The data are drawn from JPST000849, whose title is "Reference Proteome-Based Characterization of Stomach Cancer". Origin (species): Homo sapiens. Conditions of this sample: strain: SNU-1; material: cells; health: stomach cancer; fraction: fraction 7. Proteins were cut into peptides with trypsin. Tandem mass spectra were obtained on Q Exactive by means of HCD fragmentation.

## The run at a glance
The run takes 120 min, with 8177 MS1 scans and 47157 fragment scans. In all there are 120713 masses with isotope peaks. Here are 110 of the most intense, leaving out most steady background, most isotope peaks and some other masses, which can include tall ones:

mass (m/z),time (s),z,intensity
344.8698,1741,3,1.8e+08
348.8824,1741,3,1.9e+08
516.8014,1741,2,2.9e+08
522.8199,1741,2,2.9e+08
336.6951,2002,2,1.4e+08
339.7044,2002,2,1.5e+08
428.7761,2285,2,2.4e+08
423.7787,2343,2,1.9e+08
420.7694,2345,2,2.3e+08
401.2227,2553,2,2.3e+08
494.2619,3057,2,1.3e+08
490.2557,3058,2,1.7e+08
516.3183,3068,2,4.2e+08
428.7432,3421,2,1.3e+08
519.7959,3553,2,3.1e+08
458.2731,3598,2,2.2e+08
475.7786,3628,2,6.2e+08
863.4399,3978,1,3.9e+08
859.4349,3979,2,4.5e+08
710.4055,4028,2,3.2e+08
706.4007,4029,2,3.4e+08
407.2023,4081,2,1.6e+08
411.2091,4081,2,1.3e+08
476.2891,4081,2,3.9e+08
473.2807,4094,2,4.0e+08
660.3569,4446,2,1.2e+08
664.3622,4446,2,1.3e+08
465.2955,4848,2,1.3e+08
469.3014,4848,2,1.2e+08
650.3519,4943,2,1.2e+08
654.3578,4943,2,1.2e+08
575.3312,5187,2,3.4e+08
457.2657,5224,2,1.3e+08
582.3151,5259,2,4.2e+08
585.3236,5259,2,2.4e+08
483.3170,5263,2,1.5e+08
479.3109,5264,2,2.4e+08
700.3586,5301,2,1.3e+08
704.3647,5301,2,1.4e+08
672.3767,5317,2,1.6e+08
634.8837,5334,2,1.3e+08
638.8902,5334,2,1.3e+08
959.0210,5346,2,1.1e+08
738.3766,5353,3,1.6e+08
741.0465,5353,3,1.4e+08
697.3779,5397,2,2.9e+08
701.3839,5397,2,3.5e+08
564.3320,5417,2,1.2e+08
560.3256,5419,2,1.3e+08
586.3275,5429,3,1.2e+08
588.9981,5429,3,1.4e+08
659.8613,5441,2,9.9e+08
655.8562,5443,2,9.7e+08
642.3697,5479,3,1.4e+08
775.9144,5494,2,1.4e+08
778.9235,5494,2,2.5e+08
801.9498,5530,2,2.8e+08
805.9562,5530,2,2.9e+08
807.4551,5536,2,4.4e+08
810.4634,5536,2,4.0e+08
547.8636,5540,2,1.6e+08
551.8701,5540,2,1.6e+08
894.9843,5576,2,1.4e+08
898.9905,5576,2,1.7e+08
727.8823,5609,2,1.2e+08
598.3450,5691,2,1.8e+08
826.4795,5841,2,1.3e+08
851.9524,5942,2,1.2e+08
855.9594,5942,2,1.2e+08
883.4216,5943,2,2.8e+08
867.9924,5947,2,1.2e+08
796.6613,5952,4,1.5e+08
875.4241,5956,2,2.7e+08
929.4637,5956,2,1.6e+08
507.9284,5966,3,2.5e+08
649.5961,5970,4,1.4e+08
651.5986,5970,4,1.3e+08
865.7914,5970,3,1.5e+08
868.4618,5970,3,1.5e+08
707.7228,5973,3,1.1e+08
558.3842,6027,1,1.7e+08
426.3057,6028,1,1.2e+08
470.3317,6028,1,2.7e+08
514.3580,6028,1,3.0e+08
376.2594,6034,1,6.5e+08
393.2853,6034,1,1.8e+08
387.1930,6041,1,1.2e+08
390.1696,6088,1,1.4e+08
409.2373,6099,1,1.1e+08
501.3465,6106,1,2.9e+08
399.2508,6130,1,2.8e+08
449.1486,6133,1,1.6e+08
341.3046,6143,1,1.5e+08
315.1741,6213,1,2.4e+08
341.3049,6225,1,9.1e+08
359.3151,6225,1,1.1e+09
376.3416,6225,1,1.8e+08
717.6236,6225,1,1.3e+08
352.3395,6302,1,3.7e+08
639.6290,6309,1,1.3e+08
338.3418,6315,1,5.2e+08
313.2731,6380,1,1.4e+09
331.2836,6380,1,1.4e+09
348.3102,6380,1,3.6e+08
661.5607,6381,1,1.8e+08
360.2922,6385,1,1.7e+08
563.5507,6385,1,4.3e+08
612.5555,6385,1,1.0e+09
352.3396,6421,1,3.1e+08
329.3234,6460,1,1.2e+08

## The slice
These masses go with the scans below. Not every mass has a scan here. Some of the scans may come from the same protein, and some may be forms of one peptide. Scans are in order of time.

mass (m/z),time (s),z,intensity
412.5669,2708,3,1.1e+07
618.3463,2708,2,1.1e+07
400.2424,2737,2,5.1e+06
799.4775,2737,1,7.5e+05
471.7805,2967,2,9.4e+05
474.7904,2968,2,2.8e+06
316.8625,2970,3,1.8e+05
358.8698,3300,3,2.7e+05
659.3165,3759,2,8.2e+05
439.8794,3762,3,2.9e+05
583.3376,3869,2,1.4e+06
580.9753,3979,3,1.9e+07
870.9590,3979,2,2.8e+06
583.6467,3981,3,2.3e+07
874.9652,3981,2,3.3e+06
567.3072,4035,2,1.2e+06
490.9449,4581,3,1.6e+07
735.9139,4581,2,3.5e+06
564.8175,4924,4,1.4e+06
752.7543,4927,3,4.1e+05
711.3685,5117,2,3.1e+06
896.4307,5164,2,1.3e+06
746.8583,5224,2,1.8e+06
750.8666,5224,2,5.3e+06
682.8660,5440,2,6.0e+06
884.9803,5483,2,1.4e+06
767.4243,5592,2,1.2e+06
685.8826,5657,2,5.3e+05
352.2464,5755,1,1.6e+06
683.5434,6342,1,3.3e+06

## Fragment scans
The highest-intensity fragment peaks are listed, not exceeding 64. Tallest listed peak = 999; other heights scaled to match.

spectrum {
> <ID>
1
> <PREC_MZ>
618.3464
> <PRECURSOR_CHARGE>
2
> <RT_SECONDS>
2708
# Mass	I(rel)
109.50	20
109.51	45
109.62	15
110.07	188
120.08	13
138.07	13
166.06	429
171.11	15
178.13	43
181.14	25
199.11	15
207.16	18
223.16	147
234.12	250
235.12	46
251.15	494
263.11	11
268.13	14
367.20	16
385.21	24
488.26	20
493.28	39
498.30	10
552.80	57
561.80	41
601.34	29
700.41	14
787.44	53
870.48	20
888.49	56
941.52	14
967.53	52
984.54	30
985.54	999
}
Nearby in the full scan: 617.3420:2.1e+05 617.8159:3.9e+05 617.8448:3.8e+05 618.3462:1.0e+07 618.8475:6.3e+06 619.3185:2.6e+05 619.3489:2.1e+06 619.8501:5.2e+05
Annotation: [(181.14, "y1 +R[+6.0201]"), (488.26, "y4 +SGY"), (601.34, "y5 +I"), (700.41, "y6 +V"), (787.44, "y7 +S"), (888.49, "y8 +T"), (985.54, "y9 +P"), (493.28, "y9²⁺"), (561.80, "y10²⁺ +H"), (251.15, "b2 +IH"), (870.48, "y8-H2O"), (967.53, "y9-H2O"), (552.80, "y10-H2O²⁺"), (223.16, "a2"), (171.11, "int(PT-CO)"), (199.11, "int(PT)"), (235.12, "int(HP)"), (385.21, "int(PTSV)"), (498.30, "int(PTSVI)"), (110.07, "Imm-H")]
Best match: IHPTSVISGYR[+6.0201] 99%
Protein: T-complex protein 1 subunit alpha (TCP1, P17987)

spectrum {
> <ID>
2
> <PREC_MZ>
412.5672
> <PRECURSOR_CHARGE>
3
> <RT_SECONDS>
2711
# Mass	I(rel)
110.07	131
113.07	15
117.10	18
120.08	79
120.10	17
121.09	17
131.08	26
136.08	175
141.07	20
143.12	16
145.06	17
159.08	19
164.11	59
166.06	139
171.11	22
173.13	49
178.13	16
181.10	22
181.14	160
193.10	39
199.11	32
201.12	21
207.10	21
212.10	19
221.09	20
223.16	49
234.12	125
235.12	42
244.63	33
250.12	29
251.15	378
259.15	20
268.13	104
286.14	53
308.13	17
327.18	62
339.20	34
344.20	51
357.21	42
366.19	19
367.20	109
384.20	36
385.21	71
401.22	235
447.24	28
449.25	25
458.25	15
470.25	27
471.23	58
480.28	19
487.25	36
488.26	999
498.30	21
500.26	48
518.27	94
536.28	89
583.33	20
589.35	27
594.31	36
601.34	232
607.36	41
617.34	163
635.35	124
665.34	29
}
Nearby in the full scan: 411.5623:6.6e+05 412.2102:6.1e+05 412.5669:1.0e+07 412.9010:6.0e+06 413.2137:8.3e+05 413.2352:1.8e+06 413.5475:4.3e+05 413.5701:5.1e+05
Same neutral mass as scan 1, at another charge and at about the same time. Shared peaks include scan 1's b2, y1, y4 and y5.
Annotation: [(181.14, "y1 +R[+6.0201]"), (344.20, "y2 +Y"), (401.22, "y3 +G"), (488.26, "y4 +S"), (244.63, "y4²⁺"), (601.34, "y5 +I"), (251.15, "b2 +IH"), (449.25, "b4 +PT"), (536.28, "b5 +S"), (635.35, "b6 +V"), (164.11, "y1-NH3"), (327.18, "y2-NH3"), (384.20, "y3-NH3"), (470.25, "y4-H2O"), (471.23, "y4-NH3"), (583.33, "y5-H2O"), (518.27, "b5-H2O"), (617.34, "b6-H2O"), (223.16, "a2"), (607.36, "a6"), (145.06, "int(SG)"), (171.11, "int(PT-CO)"), (173.13, "int(IS-CO)"), (181.10, "int(PT-H2O)"), (193.10, "int(GY-CO)"), (199.11, "int(PT)"), (201.12, "int(IS)"), (221.09, "int(GY)"), (235.12, "int(HP)"), (268.13, "int(PTS-H2O)"), (286.14, "int(PTS)"), (308.13, "int(SGY)"), (357.21, "int(VISG)"), (385.21, "int(PTSV)"), (110.07, "Imm-H"), (136.08, "Imm-Y")]
Best match: IHPTSVISGYR[+6.0201] 99%
Protein: T-complex protein 1 subunit alpha (TCP1, P17987)

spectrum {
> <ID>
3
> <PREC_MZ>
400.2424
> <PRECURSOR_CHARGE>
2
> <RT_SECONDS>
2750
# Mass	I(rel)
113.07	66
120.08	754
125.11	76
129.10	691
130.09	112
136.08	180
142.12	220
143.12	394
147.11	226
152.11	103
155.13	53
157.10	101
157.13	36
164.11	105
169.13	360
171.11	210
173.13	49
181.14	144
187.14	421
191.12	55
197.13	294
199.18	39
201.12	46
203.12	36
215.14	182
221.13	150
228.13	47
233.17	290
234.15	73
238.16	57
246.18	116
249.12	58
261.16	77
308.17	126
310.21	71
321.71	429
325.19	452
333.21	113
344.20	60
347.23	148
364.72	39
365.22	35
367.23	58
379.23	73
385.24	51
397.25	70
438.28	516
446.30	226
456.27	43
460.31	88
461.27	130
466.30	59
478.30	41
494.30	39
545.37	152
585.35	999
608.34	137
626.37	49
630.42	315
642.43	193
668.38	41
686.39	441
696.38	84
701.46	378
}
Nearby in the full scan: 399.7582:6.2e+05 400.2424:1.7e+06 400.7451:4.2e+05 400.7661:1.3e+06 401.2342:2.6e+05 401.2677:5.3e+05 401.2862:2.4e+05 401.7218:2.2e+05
Annotation: [(181.14, "y1 +R[+6.0201]"), (238.16, "y2 +G"), (325.19, "y3 +S"), (438.28, "y4 +I"), (585.35, "y5 +F"), (686.39, "y6 +T"), (215.14, "b2 +LT"), (164.11, "y1-NH3"), (308.17, "y3-NH3"), (668.38, "y6-H2O"), (197.13, "b2-H2O"), (344.20, "b3-H2O"), (187.14, "a2"), (173.13, "int(IS-CO)"), (201.12, "int(IS)"), (221.13, "int(TF-CO)"), (233.17, "int(FI-CO)"), (249.12, "int(TF)"), (261.16, "int(FI)"), (120.08, "Imm-F")]
Best match: LTFISGR[+6.0201] 99%
Protein: Signal peptidase complex subunit 2 (SPCS2, Q15005)

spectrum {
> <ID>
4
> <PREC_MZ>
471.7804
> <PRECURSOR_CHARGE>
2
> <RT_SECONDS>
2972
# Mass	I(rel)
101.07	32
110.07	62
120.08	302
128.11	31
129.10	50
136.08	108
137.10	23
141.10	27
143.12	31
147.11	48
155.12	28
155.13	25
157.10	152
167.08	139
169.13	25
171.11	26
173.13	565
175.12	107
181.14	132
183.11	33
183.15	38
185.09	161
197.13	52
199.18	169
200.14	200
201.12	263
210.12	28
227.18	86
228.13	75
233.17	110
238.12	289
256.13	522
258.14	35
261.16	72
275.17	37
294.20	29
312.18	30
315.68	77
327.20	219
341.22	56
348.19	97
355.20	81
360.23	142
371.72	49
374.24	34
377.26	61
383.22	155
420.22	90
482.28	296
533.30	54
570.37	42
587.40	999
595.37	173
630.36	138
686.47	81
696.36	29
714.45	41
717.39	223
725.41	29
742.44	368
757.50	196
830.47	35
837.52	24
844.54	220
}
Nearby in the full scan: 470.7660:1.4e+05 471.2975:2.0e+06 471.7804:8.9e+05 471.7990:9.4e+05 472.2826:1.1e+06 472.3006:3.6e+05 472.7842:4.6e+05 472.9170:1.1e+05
Annotation: [(175.12, "y1 +R"), (312.18, "y2 +H"), (383.22, "y3 +A"), (482.28, "y4 +V"), (595.37, "y5 +L"), (742.44, "y6 +F"), (371.72, "y6²⁺"), (201.12, "b2 +SI"), (348.19, "b3 +F"), (725.41, "y6-NH3"), (183.11, "b2-H2O"), (173.13, "a2"), (110.07, "Imm-H"), (120.08, "Imm-F")]
Best match: SIFLVAHR 99%
Protein: Signal peptidase complex subunit 2 (SPCS2, Q15005)

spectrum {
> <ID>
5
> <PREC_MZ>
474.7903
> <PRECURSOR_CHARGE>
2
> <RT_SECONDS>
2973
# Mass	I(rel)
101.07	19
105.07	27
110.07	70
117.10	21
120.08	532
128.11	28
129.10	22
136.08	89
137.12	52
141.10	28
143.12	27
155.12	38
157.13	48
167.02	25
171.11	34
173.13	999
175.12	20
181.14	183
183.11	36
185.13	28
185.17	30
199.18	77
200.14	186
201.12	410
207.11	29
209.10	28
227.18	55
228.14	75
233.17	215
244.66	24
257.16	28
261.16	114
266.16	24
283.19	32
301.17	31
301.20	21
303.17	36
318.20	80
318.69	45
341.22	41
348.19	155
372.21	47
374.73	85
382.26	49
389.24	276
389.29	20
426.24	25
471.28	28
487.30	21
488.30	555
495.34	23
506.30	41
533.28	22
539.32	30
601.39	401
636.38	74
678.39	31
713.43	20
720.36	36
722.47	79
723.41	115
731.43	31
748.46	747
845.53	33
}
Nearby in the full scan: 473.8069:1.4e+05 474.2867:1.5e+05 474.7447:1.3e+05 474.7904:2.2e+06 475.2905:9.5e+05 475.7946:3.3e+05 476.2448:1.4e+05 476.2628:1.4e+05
Compared with scan 4, this peptide measures about 6.02 Da heavier. Recurring here: that scan's b2 and b3. Shifted by that mass: that scan's y1 to 181.14, y2 to 318.20, y3 to 389.24, y4 to 488.30, y5 to 601.39.
Annotation: [(181.14, "y1 +R[+6.0201]"), (318.20, "y2 +H"), (389.24, "y3 +A"), (488.30, "y4 +V"), (244.66, "y4²⁺"), (601.39, "y5 +L"), (301.20, "y5²⁺"), (748.46, "y6 +F"), (374.73, "y6²⁺"), (201.12, "b2 +SI"), (348.19, "b3 +F"), (301.17, "y2-NH3"), (372.21, "y3-NH3"), (471.28, "y4-NH3"), (731.43, "y6-NH3"), (183.11, "b2-H2O"), (173.13, "a2"), (143.12, "int(VA-CO)"), (171.11, "int(VA)"), (209.10, "int(AH)"), (233.17, "int(IF-CO)"), (261.16, "int(IF)"), (110.07, "Imm-H"), (120.08, "Imm-F")]
Best match: SIFLVAHR[+6.0201] 99%
Protein: Signal peptidase complex subunit 2 (SPCS2, Q15005)

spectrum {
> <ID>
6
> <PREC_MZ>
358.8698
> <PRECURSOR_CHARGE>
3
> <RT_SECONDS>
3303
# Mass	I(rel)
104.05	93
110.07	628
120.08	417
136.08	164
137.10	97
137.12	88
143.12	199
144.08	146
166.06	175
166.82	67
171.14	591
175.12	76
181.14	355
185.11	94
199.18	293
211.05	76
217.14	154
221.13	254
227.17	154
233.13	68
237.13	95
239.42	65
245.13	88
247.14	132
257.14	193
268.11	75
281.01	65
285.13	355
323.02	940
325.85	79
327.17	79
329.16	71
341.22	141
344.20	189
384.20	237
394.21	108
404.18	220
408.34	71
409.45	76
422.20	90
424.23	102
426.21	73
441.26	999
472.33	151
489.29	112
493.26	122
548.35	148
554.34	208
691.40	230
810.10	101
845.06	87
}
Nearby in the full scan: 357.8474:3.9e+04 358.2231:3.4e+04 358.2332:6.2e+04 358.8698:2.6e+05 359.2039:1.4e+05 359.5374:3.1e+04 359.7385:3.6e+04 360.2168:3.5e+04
Annotation: [(181.14, "y1 +R[+6.0201]"), (344.20, "y2 +Y"), (441.26, "y3 +P"), (221.13, "y3²⁺"), (554.34, "y4 +L"), (691.40, "y5 +H"), (325.85, "y7³⁺ +HF"), (237.13, "b2 +VH"), (384.20, "b3 +F"), (327.17, "y2-NH3"), (424.23, "y3-NH3"), (257.14, "int(HF-CO)"), (285.13, "int(HF)"), (422.20, "int(HFH)"), (110.07, "Imm-H"), (120.08, "Imm-F"), (136.08, "Imm-Y")]
Best match: VHFHLPYR[+6.0201] 99%
Protein: Zinc finger CCCH-type antiviral protein 1 (ZC3HAV1, Q7Z2W4) (or a close relative)

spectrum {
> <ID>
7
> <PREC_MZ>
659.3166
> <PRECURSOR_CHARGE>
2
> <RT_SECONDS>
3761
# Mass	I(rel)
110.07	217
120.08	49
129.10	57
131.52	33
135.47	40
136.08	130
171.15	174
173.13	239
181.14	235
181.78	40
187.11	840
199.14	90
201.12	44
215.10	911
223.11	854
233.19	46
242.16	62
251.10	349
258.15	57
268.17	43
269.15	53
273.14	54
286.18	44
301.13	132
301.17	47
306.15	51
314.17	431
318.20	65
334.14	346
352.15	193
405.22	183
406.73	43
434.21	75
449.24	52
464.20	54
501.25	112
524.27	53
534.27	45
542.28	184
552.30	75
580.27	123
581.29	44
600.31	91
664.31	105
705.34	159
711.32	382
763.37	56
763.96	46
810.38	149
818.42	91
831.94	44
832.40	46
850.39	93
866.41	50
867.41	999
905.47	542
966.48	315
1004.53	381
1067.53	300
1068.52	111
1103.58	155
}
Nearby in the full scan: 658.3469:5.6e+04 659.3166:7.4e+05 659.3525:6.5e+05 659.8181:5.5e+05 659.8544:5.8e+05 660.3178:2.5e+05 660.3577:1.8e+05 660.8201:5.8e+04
Annotation: [(181.14, "y1 +R[+6.0201]"), (318.20, "y2 +H"), (449.24, "y3 +M"), (580.27, "y4 +M"), (711.32, "y5 +M"), (810.38, "y6 +V"), (867.41, "y7 +G"), (434.21, "y7²⁺"), (966.48, "y8 +V"), (1067.53, "y9 +T"), (534.27, "y9²⁺"), (251.10, "b2 +SY"), (352.15, "b3 +T"), (301.17, "y2-NH3"), (850.39, "y7-NH3"), (334.14, "b3-H2O"), (223.11, "a2"), (173.13, "int(TV-CO)"), (201.12, "int(TV)"), (258.15, "int(TVG)"), (110.07, "Imm-H"), (136.08, "Imm-Y")]
Best match: SYTVGVMMMHR[+6.0201] 99%
Protein: Serpin H1 (SERPINH1, P50454)

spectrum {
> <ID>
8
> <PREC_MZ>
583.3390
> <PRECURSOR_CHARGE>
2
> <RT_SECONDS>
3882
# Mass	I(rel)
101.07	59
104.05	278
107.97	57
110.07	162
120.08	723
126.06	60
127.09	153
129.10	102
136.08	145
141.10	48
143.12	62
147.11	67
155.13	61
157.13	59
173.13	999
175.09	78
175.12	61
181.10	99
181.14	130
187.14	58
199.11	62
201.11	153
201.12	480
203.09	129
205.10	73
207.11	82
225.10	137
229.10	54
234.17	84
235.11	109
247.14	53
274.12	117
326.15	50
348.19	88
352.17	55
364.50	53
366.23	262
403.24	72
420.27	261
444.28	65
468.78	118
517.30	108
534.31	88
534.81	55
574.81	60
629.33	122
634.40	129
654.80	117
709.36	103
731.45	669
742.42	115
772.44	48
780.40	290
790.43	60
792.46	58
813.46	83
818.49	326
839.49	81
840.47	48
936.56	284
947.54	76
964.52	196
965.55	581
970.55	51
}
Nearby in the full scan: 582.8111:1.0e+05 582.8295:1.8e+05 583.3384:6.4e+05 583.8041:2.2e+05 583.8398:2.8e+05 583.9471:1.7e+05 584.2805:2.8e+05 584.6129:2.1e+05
Annotation: [(181.14, "y1 +R[+6.0201]"), (420.27, "y4 +PAA"), (634.40, "y6 +TL"), (731.45, "y7 +P"), (366.23, "y7²⁺"), (818.49, "y8 +S"), (965.55, "y9 +F"), (201.12, "b2 +TV"), (348.19, "b3 +F"), (403.24, "y4-NH3"), (947.54, "y9-H2O"), (173.13, "a2"), (181.10, "int(PT-H2O)"), (199.11, "int(PT)"), (207.11, "int(FS-CO)"), (235.11, "int(FS)"), (247.14, "int(VF)"), (120.08, "Imm-F")]
Best match: TVFSPTLPAAR[+6.0201] 99%
Protein: Zinc finger CCCH-type antiviral protein 1 (ZC3HAV1, Q7Z2W4)

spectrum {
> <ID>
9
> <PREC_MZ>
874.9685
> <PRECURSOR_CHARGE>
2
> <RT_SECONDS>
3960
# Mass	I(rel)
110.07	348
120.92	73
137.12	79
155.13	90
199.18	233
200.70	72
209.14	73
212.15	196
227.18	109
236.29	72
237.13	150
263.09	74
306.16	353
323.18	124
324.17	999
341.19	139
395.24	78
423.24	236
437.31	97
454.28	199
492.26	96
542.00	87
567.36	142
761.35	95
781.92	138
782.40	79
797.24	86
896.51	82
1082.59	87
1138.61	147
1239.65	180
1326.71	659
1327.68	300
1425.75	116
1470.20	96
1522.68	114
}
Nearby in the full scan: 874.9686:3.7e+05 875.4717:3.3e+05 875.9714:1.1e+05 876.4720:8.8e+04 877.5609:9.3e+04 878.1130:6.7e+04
Annotation: [(155.13, "y1 +K[+8.0142]"), (212.15, "y2 +G"), (341.19, "y3 +E"), (454.28, "y4 +L"), (567.36, "y5 +L"), (896.51, "y8 +SLE"), (1138.61, "y12"), (1239.65, "y13 +T"), (1326.71, "y14 +S"), (1425.75, "y15 +V"), (781.92, "y16²⁺ +H"), (324.17, "b3 +VSH"), (423.24, "b4 +V"), (137.12, "y1-H2O"), (323.18, "y3-H2O"), (306.16, "b3-H2O"), (492.26, "b5-H2O"), (395.24, "a4"), (199.18, "int(LL-CO)"), (209.14, "int(HV-CO)"), (227.18, "int(LL)"), (237.13, "int(HV)"), (110.07, "Imm-H")]
Best match: VSHVSTGGGASLELLEGK[+8.0142] 99%
Protein: Phosphoglycerate kinase 1 (PGK1, P00558) (or a close relative)

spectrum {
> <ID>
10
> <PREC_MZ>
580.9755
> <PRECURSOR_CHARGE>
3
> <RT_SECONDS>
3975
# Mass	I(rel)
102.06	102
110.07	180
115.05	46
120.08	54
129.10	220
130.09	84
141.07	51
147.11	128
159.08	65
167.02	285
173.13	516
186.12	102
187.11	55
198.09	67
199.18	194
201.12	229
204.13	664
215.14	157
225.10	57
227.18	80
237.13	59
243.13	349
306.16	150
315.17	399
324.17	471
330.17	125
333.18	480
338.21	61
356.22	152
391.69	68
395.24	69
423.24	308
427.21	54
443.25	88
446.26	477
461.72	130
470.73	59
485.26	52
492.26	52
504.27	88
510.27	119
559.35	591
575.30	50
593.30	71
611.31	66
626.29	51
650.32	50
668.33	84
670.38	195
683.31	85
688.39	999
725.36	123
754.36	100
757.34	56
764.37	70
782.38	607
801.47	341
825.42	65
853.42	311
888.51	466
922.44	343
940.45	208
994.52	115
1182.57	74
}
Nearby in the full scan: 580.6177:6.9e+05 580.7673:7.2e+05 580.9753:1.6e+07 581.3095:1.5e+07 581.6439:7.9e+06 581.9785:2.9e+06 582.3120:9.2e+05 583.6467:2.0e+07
Compared with scan 9, this peptide measures about 8.02 Da lighter. The peaks in common include scan 9's b3 and b4. Shifted by that mass: scan 9's y1 to 147.11, y2 to 204.13, y3 to 333.18, y4 to 446.26, y5 to 559.35.
Annotation: [(147.11, "y1 +K"), (204.13, "y2 +G"), (333.18, "y3 +E"), (446.26, "y4 +L"), (559.35, "y5 +L"), (688.39, "y6 +E"), (801.47, "y7 +L"), (888.51, "y8 +S"), (187.11, "b2 +VS"), (324.17, "b3 +H"), (423.24, "b4 +V"), (510.27, "b5 +S"), (611.31, "b6 +T"), (668.33, "b7 +G"), (725.36, "b8 +G"), (782.38, "b9 +G"), (391.69, "b9²⁺"), (853.42, "b10 +A"), (427.21, "b10²⁺"), (940.45, "b11 +S"), (470.73, "b11²⁺"), (1182.57, "b13 +LE"), (129.10, "y1-H2O"), (130.09, "y1-NH3"), (186.12, "y2-H2O"), (315.17, "y3-H2O"), (670.38, "y6-H2O"), (492.26, "b5-H2O"), (593.30, "b6-H2O"), (650.32, "b7-H2O"), (764.37, "b9-H2O"), (922.44, "b11-H2O"), (461.72, "b11-H2O²⁺"), (395.24, "a4"), (825.42, "a10"), (575.30, "precursor-NH3³⁺"), (115.05, "int(GG)"), (141.07, "int(TG-H2O)"), (159.08, "int(TG)"), (173.13, "int(SL-CO)"), (199.18, "int(LL-CO)"), (201.12, "int(SL)"), (215.14, "int(LE-CO)"), (225.10, "int(SH)"), (227.18, "int(LL)"), (237.13, "int(HV)"), (243.13, "int(LE)"), (330.17, "int(SLE)"), (338.21, "int(LEL-H2O)"), (356.22, "int(LEL)"), (443.25, "int(SLEL)"), (485.26, "int(ELLE)"), (102.06, "Imm-E"), (110.07, "Imm-H")]
Best match: VSHVSTGGGASLELLEGK 99%
Protein: Phosphoglycerate kinase 1 (PGK1, P00558) (or a close relative)

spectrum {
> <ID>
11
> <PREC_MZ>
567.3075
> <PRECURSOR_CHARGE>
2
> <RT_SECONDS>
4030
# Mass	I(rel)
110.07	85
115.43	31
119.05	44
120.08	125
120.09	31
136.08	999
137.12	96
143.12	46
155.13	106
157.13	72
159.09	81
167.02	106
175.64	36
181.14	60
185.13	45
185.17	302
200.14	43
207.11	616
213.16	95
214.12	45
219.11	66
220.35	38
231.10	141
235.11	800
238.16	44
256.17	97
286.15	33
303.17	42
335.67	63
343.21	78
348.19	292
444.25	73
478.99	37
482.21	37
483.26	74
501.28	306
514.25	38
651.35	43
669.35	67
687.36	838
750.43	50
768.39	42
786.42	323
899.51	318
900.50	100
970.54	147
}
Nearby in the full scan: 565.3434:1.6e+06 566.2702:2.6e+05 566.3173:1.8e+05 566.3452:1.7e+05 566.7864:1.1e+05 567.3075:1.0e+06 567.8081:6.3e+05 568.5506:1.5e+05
Annotation: [(155.13, "y1 +K[+8.0142]"), (256.17, "y2 +T"), (343.21, "y3 +S"), (444.25, "y4 +T"), (501.28, "y5 +G"), (687.36, "y6 +W"), (786.42, "y7 +V"), (899.51, "y8 +L"), (970.54, "y9 +A"), (235.11, "b2 +YA"), (348.19, "b3 +L"), (137.12, "y1-H2O"), (238.16, "y2-H2O"), (483.26, "y5-H2O"), (669.35, "y6-H2O"), (335.67, "y6-NH3²⁺"), (207.11, "a2"), (157.13, "int(AL-CO)"), (185.13, "int(AL)"), (185.17, "int(LV-CO)"), (213.16, "int(LV)"), (136.08, "Imm-Y"), (159.09, "Imm-W")]
Best match: YALVWGTSTK[+8.0142] 99%
Protein: Developmentally-regulated GTP-binding protein 2 (DRG2, P55039)

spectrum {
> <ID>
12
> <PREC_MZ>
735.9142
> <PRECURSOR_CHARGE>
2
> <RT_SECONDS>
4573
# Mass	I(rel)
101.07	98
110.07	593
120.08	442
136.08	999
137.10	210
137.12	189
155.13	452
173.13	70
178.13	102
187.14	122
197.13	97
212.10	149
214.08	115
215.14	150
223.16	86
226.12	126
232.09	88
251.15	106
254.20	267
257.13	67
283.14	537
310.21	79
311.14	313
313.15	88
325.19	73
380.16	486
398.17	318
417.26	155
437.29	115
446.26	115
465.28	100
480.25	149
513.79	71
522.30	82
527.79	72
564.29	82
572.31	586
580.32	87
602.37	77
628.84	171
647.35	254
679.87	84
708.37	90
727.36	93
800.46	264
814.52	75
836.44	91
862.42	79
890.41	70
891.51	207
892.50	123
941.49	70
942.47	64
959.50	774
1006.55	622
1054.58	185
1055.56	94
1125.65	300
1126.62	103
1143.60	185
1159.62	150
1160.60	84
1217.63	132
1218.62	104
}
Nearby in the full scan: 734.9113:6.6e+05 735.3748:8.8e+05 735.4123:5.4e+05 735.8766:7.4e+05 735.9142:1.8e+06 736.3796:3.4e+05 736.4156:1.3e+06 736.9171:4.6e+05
Annotation: [(155.13, "y1 +K[+8.0142]"), (254.20, "y2 +V"), (417.26, "y3 +Y"), (580.32, "y4 +Y"), (708.37, "y5 +Q"), (836.44, "y6 +Q"), (1006.55, "y8 +GL"), (1143.60, "y9 +H"), (572.31, "y9²⁺"), (628.84, "y10²⁺ +L"), (215.14, "b2 +LT"), (465.28, "b4 +LH"), (522.30, "b5 +G"), (891.51, "b8 +LQQ"), (446.26, "b8²⁺"), (1054.58, "b9 +Y"), (527.79, "b9²⁺"), (1217.63, "b10 +Y"), (137.12, "y1-H2O"), (197.13, "b2-H2O"), (310.21, "b3-H2O"), (187.14, "a2"), (437.29, "a4"), (223.16, "int(LH-CO)"), (251.15, "int(LH)"), (257.13, "int(QQ)"), (101.07, "Imm-Q"), (110.07, "Imm-H"), (136.08, "Imm-Y")]
Best match: LTLHGLQQYYVK[+8.0142] 99%
Protein: ATP-dependent RNA helicase DDX39A (DDX39A, O00148) (or a close relative)

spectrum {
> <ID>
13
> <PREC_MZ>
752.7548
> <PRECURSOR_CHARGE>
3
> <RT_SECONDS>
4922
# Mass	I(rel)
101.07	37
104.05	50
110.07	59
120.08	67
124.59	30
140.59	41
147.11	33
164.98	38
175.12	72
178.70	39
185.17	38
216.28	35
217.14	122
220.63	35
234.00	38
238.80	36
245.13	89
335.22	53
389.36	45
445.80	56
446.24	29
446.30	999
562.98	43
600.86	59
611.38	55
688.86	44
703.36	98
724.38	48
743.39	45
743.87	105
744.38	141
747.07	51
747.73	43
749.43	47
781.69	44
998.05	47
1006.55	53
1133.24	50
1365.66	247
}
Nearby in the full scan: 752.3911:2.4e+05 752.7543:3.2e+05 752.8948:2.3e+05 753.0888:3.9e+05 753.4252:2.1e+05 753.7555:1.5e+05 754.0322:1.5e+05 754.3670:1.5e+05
Annotation: [(335.22, "y3 +PGR[+6.0201]"), (446.30, "y8²⁺"), (1006.55, "y18²⁺"), (245.13, "b2 +MI"), (1365.66, "b12"), (998.05, "y18-NH3²⁺"), (217.14, "a2"), (747.07, "precursor-NH3³⁺"), (104.05, "Imm-M")]
Best match: MIMATNR[+6.0201]PDTLDPALLR[+6.0201]PGR[+6.0201] 50%
Protein: 26S proteasome regulatory subunit 10B (PSMC6, P62333), if the peptide is right

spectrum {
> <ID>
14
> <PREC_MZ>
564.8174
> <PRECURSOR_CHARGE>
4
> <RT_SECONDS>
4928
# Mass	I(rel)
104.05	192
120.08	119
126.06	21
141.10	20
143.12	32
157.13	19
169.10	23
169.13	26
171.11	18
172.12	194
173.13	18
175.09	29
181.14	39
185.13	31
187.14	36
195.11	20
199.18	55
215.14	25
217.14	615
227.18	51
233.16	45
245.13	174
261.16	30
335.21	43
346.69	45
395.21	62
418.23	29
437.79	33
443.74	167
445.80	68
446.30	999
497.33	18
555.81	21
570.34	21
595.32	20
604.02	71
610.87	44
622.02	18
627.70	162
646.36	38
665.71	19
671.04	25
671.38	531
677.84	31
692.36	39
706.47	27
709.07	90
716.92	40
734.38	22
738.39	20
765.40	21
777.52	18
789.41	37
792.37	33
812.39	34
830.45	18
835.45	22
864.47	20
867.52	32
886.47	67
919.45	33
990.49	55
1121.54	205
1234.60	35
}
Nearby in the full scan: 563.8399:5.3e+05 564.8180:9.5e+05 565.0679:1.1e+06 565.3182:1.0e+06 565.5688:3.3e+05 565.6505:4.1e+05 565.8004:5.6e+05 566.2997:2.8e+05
Annotation: [(181.14, "y1 +R[+6.0201]"), (335.21, "y3 +PG"), (497.33, "y4 +R[+6.0201]"), (446.30, "y8²⁺"), (610.87, "y11²⁺ +TLD"), (716.92, "y13²⁺ +PD"), (570.34, "y15³⁺ +NR[+6.0201]"), (604.02, "y16³⁺ +T"), (627.70, "y17³⁺ +A"), (671.38, "y18³⁺ +M"), (709.07, "y19³⁺ +I"), (245.13, "b2 +MI"), (706.47, "y6-NH3"), (777.52, "y7-NH3"), (437.79, "y8-NH3²⁺"), (217.14, "a2"), (141.10, "int(PA-CO)"), (157.13, "int(AL-CO)"), (169.10, "int(PA)"), (185.13, "int(AL)"), (187.14, "int(TL-CO)"), (199.18, "int(LL-CO)"), (215.14, "int(TL)"), (227.18, "int(LL)"), (104.05, "Imm-M")]
Best match: MIMATNR[+6.0201]PDTLDPALLR[+6.0201]PGR[+6.0201] 99%
Protein: 26S proteasome regulatory subunit 10B (PSMC6, P62333)

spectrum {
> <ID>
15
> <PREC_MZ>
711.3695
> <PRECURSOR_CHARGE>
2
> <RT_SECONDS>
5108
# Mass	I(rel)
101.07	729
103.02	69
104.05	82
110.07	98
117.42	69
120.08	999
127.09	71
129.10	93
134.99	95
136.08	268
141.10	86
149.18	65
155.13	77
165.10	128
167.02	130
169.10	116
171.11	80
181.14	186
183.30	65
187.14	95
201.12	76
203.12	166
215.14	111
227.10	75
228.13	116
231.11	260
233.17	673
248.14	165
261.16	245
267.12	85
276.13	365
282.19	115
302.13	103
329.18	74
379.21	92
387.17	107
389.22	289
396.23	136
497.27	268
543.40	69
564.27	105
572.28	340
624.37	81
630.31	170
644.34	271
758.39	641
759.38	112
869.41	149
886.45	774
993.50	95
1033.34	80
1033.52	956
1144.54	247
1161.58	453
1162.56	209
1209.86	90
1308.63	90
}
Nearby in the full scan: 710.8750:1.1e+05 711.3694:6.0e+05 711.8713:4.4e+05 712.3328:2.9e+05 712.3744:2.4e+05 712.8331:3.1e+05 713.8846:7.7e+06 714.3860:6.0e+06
Annotation: [(181.14, "y1 +R[+6.0201]"), (282.19, "y2 +T"), (396.23, "y3 +N"), (497.27, "y4 +T"), (644.34, "y5 +F"), (758.39, "y6 +N"), (886.45, "y7 +Q"), (1033.52, "y8 +F"), (1161.58, "y9 +Q"), (1308.63, "y10 +F"), (261.16, "b2 +IF"), (389.22, "b3 +Q"), (379.21, "y3-NH3"), (869.41, "y7-NH3"), (1144.54, "y9-NH3"), (572.28, "y9-H2O²⁺"), (233.17, "a2"), (248.14, "int(FQ-CO)"), (276.13, "int(FQ)"), (101.07, "Imm-Q"), (120.08, "Imm-F")]
Best match: IFQFQNFTNTR[+6.0201] 99%
Protein: Pre-rRNA-processing protein TSR1 homolog (TSR1, Q2NL82)

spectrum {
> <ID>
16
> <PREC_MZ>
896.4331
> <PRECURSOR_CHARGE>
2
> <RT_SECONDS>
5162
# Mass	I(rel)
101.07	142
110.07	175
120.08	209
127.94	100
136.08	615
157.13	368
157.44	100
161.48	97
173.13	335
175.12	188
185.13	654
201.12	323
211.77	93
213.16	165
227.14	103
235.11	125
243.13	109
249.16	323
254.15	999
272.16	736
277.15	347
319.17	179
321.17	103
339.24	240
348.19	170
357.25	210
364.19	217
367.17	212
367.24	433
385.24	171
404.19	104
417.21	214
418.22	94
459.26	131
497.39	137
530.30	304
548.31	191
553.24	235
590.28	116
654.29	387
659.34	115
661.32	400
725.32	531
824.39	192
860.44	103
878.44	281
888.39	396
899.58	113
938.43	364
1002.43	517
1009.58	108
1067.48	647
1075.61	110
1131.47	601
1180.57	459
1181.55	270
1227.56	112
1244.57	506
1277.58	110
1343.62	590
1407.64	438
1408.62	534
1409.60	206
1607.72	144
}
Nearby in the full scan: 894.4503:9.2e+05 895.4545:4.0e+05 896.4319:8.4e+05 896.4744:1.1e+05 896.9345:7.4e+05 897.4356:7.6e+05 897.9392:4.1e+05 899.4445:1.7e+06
Annotation: [(175.12, "y1 +R"), (319.17, "y3 +GS"), (553.24, "y5 +SM[+15.9949]"), (654.29, "y6 +T"), (725.32, "y7 +A"), (888.39, "y8 +Y"), (1002.43, "y9 +N"), (1131.47, "y10 +E"), (1244.57, "y11 +L"), (1407.64, "y12 +Y"), (1607.72, "y14 +SI"), (185.13, "b2 +AL"), (272.16, "b3 +S"), (385.24, "b4 +I"), (548.31, "b5 +Y"), (661.32, "y7-CH4SO"), (824.39, "y8-CH4SO"), (938.43, "y9-CH4SO"), (1067.48, "y10-CH4SO"), (1180.57, "y11-CH4SO"), (1343.62, "y12-CH4SO"), (254.15, "b3-H2O"), (367.24, "b4-H2O"), (530.30, "b5-H2O"), (157.13, "a2"), (357.25, "a4"), (173.13, "int(LS-CO)"), (201.12, "int(LS)"), (235.11, "int(YA)"), (243.13, "int(LE)"), (249.16, "int(IY-CO)"), (277.15, "int(IY)"), (364.19, "int(SIY)"), (136.08, "Imm-Y")]
Best match: ALSIYLENYATSM[+15.9949]GSR 99%
Protein: T-complex protein 1 subunit alpha (TCP1, P17987)

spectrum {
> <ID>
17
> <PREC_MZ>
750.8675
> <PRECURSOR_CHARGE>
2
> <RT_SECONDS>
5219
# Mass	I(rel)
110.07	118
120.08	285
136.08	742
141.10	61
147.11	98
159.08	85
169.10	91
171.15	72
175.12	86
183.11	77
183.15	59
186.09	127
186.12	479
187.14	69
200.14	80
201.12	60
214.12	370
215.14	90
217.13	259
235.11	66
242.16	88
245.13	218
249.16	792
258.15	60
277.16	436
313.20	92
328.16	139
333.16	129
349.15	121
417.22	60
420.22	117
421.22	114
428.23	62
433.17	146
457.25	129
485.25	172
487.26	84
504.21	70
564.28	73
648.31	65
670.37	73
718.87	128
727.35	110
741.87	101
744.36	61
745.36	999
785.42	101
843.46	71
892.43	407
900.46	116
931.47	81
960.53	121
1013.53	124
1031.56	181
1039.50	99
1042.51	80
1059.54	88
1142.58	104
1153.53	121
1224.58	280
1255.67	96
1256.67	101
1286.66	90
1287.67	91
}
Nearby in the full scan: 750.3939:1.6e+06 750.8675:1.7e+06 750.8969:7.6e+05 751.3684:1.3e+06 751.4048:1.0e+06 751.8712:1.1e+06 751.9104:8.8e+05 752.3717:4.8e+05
Annotation: [(242.16, "y2 +SK[+8.0142]"), (313.20, "y3 +A"), (428.23, "y4 +D"), (485.25, "y5 +G"), (648.31, "y6 +Y"), (745.36, "y7 +P"), (892.43, "y8 +F"), (1039.50, "y9 +F"), (1224.58, "y11 +AN"), (277.16, "b2 +IY"), (727.35, "y7-H2O"), (249.16, "a2"), (741.87, "precursor-H2O²⁺"), (159.08, "int(AS)"), (186.09, "int(AN)"), (217.13, "int(FP-CO)"), (235.11, "int(YA)"), (245.13, "int(FP)"), (333.16, "int(ANF)"), (349.15, "int(YAN)"), (433.17, "int(PYGD)"), (504.21, "int(PYGDA)"), (120.08, "Imm-F"), (136.08, "Imm-Y")]
Best match: IYANFFPYGDASK[+8.0142] 99%
Protein: Hippocalcin-like protein 1 (HPCAL1, P37235) (or a close relative)

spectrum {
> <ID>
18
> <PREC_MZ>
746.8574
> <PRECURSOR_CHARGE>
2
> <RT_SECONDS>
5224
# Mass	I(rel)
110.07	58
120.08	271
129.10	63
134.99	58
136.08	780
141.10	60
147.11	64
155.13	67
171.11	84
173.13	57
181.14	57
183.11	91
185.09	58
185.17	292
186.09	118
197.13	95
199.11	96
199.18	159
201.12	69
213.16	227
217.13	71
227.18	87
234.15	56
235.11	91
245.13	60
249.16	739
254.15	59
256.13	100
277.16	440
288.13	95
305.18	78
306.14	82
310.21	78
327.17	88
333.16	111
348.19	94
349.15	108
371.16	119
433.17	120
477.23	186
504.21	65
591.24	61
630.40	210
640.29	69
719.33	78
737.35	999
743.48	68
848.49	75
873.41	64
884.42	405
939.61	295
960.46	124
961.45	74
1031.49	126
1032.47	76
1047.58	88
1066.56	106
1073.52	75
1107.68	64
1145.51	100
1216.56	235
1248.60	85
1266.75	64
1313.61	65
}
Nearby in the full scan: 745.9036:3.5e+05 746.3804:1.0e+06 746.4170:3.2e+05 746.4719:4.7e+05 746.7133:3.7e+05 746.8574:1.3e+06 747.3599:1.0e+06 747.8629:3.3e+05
Compared with scan 17, this peptide measures about 8.02 Da lighter. Shared peaks include scan 17's b2. Shifted by that mass: scan 17's y2 to 234.15, y3 to 305.18, y5 to 477.23, y6 to 640.29, y7 to 737.35.
Annotation: [(147.11, "y1 +K"), (234.15, "y2 +S"), (305.18, "y3 +A"), (477.23, "y5 +GD"), (640.29, "y6 +Y"), (737.35, "y7 +P"), (884.42, "y8 +F"), (1031.49, "y9 +F"), (1216.56, "y11 +AN"), (277.16, "b2 +IY"), (348.19, "b3 +A"), (1073.52, "b9"), (129.10, "y1-H2O"), (719.33, "y7-H2O"), (249.16, "a2"), (186.09, "int(AN)"), (217.13, "int(FP-CO)"), (235.11, "int(YA)"), (245.13, "int(FP)"), (333.16, "int(ANF)"), (349.15, "int(YAN)"), (433.17, "int(PYGD)"), (504.21, "int(PYGDA)"), (591.24, "int(PYGDAS)"), (120.08, "Imm-F"), (136.08, "Imm-Y")]
Best match: IYANFFPYGDASK 99%
Protein: Hippocalcin-like protein 1 (HPCAL1, P37235) (or a close relative)

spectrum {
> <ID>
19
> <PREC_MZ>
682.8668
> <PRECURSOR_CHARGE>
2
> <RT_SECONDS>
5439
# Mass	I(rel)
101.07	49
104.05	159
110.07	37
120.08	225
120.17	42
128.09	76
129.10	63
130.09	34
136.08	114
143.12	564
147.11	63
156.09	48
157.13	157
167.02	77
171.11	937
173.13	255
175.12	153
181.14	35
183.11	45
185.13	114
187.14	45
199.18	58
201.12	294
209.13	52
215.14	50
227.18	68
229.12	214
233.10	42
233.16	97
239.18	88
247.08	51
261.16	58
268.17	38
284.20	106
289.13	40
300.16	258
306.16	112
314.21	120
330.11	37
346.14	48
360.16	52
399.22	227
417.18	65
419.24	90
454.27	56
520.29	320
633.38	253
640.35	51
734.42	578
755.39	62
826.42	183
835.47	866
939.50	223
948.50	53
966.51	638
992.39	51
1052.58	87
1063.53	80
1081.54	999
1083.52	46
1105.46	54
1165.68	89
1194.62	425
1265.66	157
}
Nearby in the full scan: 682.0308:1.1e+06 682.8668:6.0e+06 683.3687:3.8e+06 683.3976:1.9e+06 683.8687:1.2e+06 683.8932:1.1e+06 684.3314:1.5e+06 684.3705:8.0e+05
Annotation: [(175.12, "y1 +R"), (306.16, "y2 +M"), (419.24, "y3 +I"), (520.29, "y4 +T"), (633.38, "y5 +L"), (734.42, "y6 +T"), (835.47, "y7 +T"), (966.51, "y8 +M"), (1081.54, "y9 +D"), (1194.62, "y10 +L"), (1265.66, "y11 +A"), (171.11, "b2 +VA"), (284.20, "b3 +L"), (399.22, "b4 +D"), (289.13, "y2-NH3"), (948.50, "y8-H2O"), (1063.53, "y9-H2O"), (143.12, "a2"), (157.13, "int(AL-CO)"), (185.13, "int(AL)"), (187.14, "int(TL-CO)"), (201.12, "int(LD-CO)"), (215.14, "int(TL)"), (229.12, "int(LD)"), (233.10, "int(MT)"), (247.08, "int(DM)"), (300.16, "int(ALD)"), (360.16, "int(LDM)"), (104.05, "Imm-M")]
Best match: VALDMTTLTIMR 99%
Protein: 26S proteasome regulatory subunit 10B (PSMC6, P62333)

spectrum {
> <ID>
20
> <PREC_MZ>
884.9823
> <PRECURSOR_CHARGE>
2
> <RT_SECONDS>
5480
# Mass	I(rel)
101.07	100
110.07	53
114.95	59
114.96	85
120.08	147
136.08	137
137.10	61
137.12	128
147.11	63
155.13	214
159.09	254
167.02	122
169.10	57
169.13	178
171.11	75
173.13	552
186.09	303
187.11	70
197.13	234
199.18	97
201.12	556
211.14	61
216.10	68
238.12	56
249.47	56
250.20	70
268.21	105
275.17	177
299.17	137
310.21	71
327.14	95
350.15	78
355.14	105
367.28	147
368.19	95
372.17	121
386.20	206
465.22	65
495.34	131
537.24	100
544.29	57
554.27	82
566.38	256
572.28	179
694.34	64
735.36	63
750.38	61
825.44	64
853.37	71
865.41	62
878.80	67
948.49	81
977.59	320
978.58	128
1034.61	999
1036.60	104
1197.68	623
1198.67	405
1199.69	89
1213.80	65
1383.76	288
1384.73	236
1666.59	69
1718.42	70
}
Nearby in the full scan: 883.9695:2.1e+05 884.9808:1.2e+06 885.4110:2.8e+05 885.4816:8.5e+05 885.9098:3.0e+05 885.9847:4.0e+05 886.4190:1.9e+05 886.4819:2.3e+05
Annotation: [(155.13, "y1 +K[+8.0142]"), (268.21, "y2 +L"), (367.28, "y3 +V"), (495.34, "y4 +Q"), (566.38, "y5 +A"), (977.59, "y9"), (1034.61, "y10 +G"), (1197.68, "y11 +Y"), (1383.76, "y12 +W"), (201.12, "b2 +SI"), (386.20, "b4 +GQ"), (572.28, "b5 +W"), (735.36, "b6 +Y"), (137.12, "y1-H2O"), (368.19, "b4-H2O"), (554.27, "b5-H2O"), (173.13, "a2"), (544.29, "a5"), (171.11, "int(IG)"), (186.09, "int(GQ)"), (216.10, "int(NT)"), (299.17, "int(IGQ)"), (350.15, "int(WY)"), (372.17, "int(GQW)"), (101.07, "Imm-Q"), (136.08, "Imm-Y"), (159.09, "Imm-W")]
Best match: SIGQWYGPNTVAQVLK[+8.0142] 99%
Protein: Cysteine protease ATG4B (ATG4B, Q9Y4P1)

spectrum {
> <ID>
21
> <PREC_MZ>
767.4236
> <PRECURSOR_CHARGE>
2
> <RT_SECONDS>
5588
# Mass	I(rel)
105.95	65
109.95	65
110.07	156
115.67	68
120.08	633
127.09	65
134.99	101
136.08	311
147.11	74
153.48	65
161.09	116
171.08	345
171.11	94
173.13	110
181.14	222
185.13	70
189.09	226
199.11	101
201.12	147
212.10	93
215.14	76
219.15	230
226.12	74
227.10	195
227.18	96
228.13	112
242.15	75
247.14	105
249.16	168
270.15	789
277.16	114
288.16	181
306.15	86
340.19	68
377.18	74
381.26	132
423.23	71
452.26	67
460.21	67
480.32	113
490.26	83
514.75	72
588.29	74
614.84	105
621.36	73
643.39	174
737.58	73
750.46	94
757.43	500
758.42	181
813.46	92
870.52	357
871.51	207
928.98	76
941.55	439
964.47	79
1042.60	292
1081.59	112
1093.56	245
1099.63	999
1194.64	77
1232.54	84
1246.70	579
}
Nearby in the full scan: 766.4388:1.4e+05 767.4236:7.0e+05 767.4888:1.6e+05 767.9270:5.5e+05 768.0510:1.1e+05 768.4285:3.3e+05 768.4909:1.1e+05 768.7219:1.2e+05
Annotation: [(181.14, "y1 +R[+6.0201]"), (381.26, "y3 +SL"), (480.32, "y4 +V"), (643.39, "y5 +Y"), (757.43, "y6 +N"), (870.52, "y7 +L"), (941.55, "y8 +A"), (1042.60, "y9 +T"), (1099.63, "y10 +G"), (1246.70, "y11 +F"), (189.09, "b2 +ST"), (288.16, "b3 +V"), (614.84, "y11-H2O²⁺"), (171.08, "b2-H2O"), (270.15, "b3-H2O"), (161.09, "a2"), (758.42, "precursor-H2O²⁺"), (173.13, "int(TV-CO)"), (185.13, "int(AL)"), (201.12, "int(TV)"), (219.15, "int(VF-CO)"), (228.13, "int(LN)"), (247.14, "int(VF)"), (306.15, "int(FGT)"), (377.18, "int(NYV)"), (120.08, "Imm-F"), (136.08, "Imm-Y")]
Best match: STVFGTALNYVSLR[+6.0201] 99%
Protein: Lanosterol synthase (LSS, P48449)

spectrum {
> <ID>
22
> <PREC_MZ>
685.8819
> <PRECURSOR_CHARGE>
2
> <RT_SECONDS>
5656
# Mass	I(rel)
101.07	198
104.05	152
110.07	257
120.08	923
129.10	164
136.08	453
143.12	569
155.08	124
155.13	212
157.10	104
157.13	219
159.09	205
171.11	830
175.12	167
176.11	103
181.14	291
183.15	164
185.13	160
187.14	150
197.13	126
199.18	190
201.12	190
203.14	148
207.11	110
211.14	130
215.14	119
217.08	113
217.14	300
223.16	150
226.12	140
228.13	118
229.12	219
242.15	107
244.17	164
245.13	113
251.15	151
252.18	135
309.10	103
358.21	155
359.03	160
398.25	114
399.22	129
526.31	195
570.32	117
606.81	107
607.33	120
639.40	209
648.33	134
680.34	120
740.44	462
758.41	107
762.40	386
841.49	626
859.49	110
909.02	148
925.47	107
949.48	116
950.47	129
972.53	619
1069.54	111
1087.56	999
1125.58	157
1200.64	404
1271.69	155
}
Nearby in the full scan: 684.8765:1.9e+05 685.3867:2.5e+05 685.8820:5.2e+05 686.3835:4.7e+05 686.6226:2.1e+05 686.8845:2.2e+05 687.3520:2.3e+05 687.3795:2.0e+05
Compared with scan 19, the neutral mass is about 6.03 Da heavier. Shared peaks include that scan's b2 and b4. Shifted by that mass: that scan's y4 to 526.31, y5 to 639.40, y6 to 740.44, y7 to 841.49, y8 to 972.53.
Annotation: [(181.14, "y1 +R[+6.0201]"), (526.31, "y4 +TIM"), (639.40, "y5 +L"), (740.44, "y6 +T"), (841.49, "y7 +T"), (972.53, "y8 +M"), (1087.56, "y9 +D"), (1200.64, "y10 +L"), (1271.69, "y11 +A"), (171.11, "b2 +VA"), (399.22, "b4 +LD"), (1069.54, "y9-H2O"), (143.12, "a2"), (104.05, "Imm-M")]
Best match: VALDMTTLTIMR[+6.0201] 90%
Protein: 26S proteasome regulatory subunit 10B (PSMC6, P62333)

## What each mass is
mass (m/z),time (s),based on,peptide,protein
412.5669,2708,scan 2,IHPTSVISGYR[+6.0201],TCP1
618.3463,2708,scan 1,IHPTSVISGYR[+6.0201],TCP1
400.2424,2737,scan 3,LTFISGR[+6.0201],SPCS2
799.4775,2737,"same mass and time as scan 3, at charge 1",LTFISGR[+6.0201],SPCS2
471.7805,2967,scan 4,SIFLVAHR,SPCS2
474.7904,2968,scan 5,SIFLVAHR[+6.0201],SPCS2
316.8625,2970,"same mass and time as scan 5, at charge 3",SIFLVAHR[+6.0201],SPCS2
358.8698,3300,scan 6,VHFHLPYR[+6.0201],ZC3HAV1 (or a close relative)
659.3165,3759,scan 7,SYTVGVMMMHR[+6.0201],SERPINH1
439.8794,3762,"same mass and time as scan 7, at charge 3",SYTVGVMMMHR[+6.0201],SERPINH1
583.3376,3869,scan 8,TVFSPTLPAAR[+6.0201],ZC3HAV1
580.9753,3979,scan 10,VSHVSTGGGASLELLEGK,PGK1 (or a close relative)
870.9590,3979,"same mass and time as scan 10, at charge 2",VSHVSTGGGASLELLEGK,PGK1 (or a close relative)
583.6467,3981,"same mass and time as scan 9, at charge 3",VSHVSTGGGASLELLEGK[+8.0142],PGK1 (or a close relative)
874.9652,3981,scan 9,VSHVSTGGGASLELLEGK[+8.0142],PGK1 (or a close relative)
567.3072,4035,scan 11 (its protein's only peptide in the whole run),YALVWGTSTK[+8.0142],DRG2 (rests on one peptide)
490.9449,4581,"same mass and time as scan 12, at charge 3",LTLHGLQQYYVK[+8.0142],DDX39A (or a close relative)
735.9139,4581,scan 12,LTLHGLQQYYVK[+8.0142],DDX39A (or a close relative)
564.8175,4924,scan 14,MIMATNR[+6.0201]PDTLDPALLR[+6.0201]PGR[+6.0201],PSMC6
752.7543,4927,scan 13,MIMATNR[+6.0201]PDTLDPALLR[+6.0201]PGR[+6.0201] (uncertain),"PSMC6, if the peptide is right"
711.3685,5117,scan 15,IFQFQNFTNTR[+6.0201],TSR1
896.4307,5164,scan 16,ALSIYLENYATSM[+15.9949]GSR,TCP1
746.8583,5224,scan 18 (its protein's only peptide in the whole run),IYANFFPYGDASK,HPCAL1 (or a close relative) (rests on one peptide)
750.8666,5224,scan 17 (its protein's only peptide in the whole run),IYANFFPYGDASK[+8.0142],HPCAL1 (or a close relative) (rests on one peptide)
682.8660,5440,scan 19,VALDMTTLTIMR,PSMC6
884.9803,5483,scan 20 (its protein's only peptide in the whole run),SIGQWYGPNTVAQVLK[+8.0142],ATG4B (rests on one peptide)
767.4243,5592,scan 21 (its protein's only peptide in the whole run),STVFGTALNYVSLR[+6.0201],LSS (rests on one peptide)
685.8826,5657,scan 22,VALDMTTLTIMR[+6.0201],PSMC6
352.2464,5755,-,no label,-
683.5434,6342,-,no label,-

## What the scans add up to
- Scans 1, 2 and 16: 2 peptides of T-complex protein 1 subunit alpha (TCP1, P17987). These scans cover residues 112-122 and 418-433 of its 556 residues.
- Scans 3, 4 and 5: 2 peptides of Signal peptidase complex subunit 2 (SPCS2, Q15005). These scans cover residues 138-145 and 174-180 of its 226 residues.
- Scans 6 and 8: 2 peptides of Zinc finger CCCH-type antiviral protein 1 (ZC3HAV1, Q7Z2W4). These scans cover residues 375-385 and 530-537 of its 902 residues. 1 of the peptides could also come from a close relative.
- Scans 14, 19 and 22: 2 peptides of 26S proteasome regulatory subunit 10B (PSMC6, P62333). These scans cover residues 98-109 and 275-294 of its 389 residues. Scan 13 may belong here too.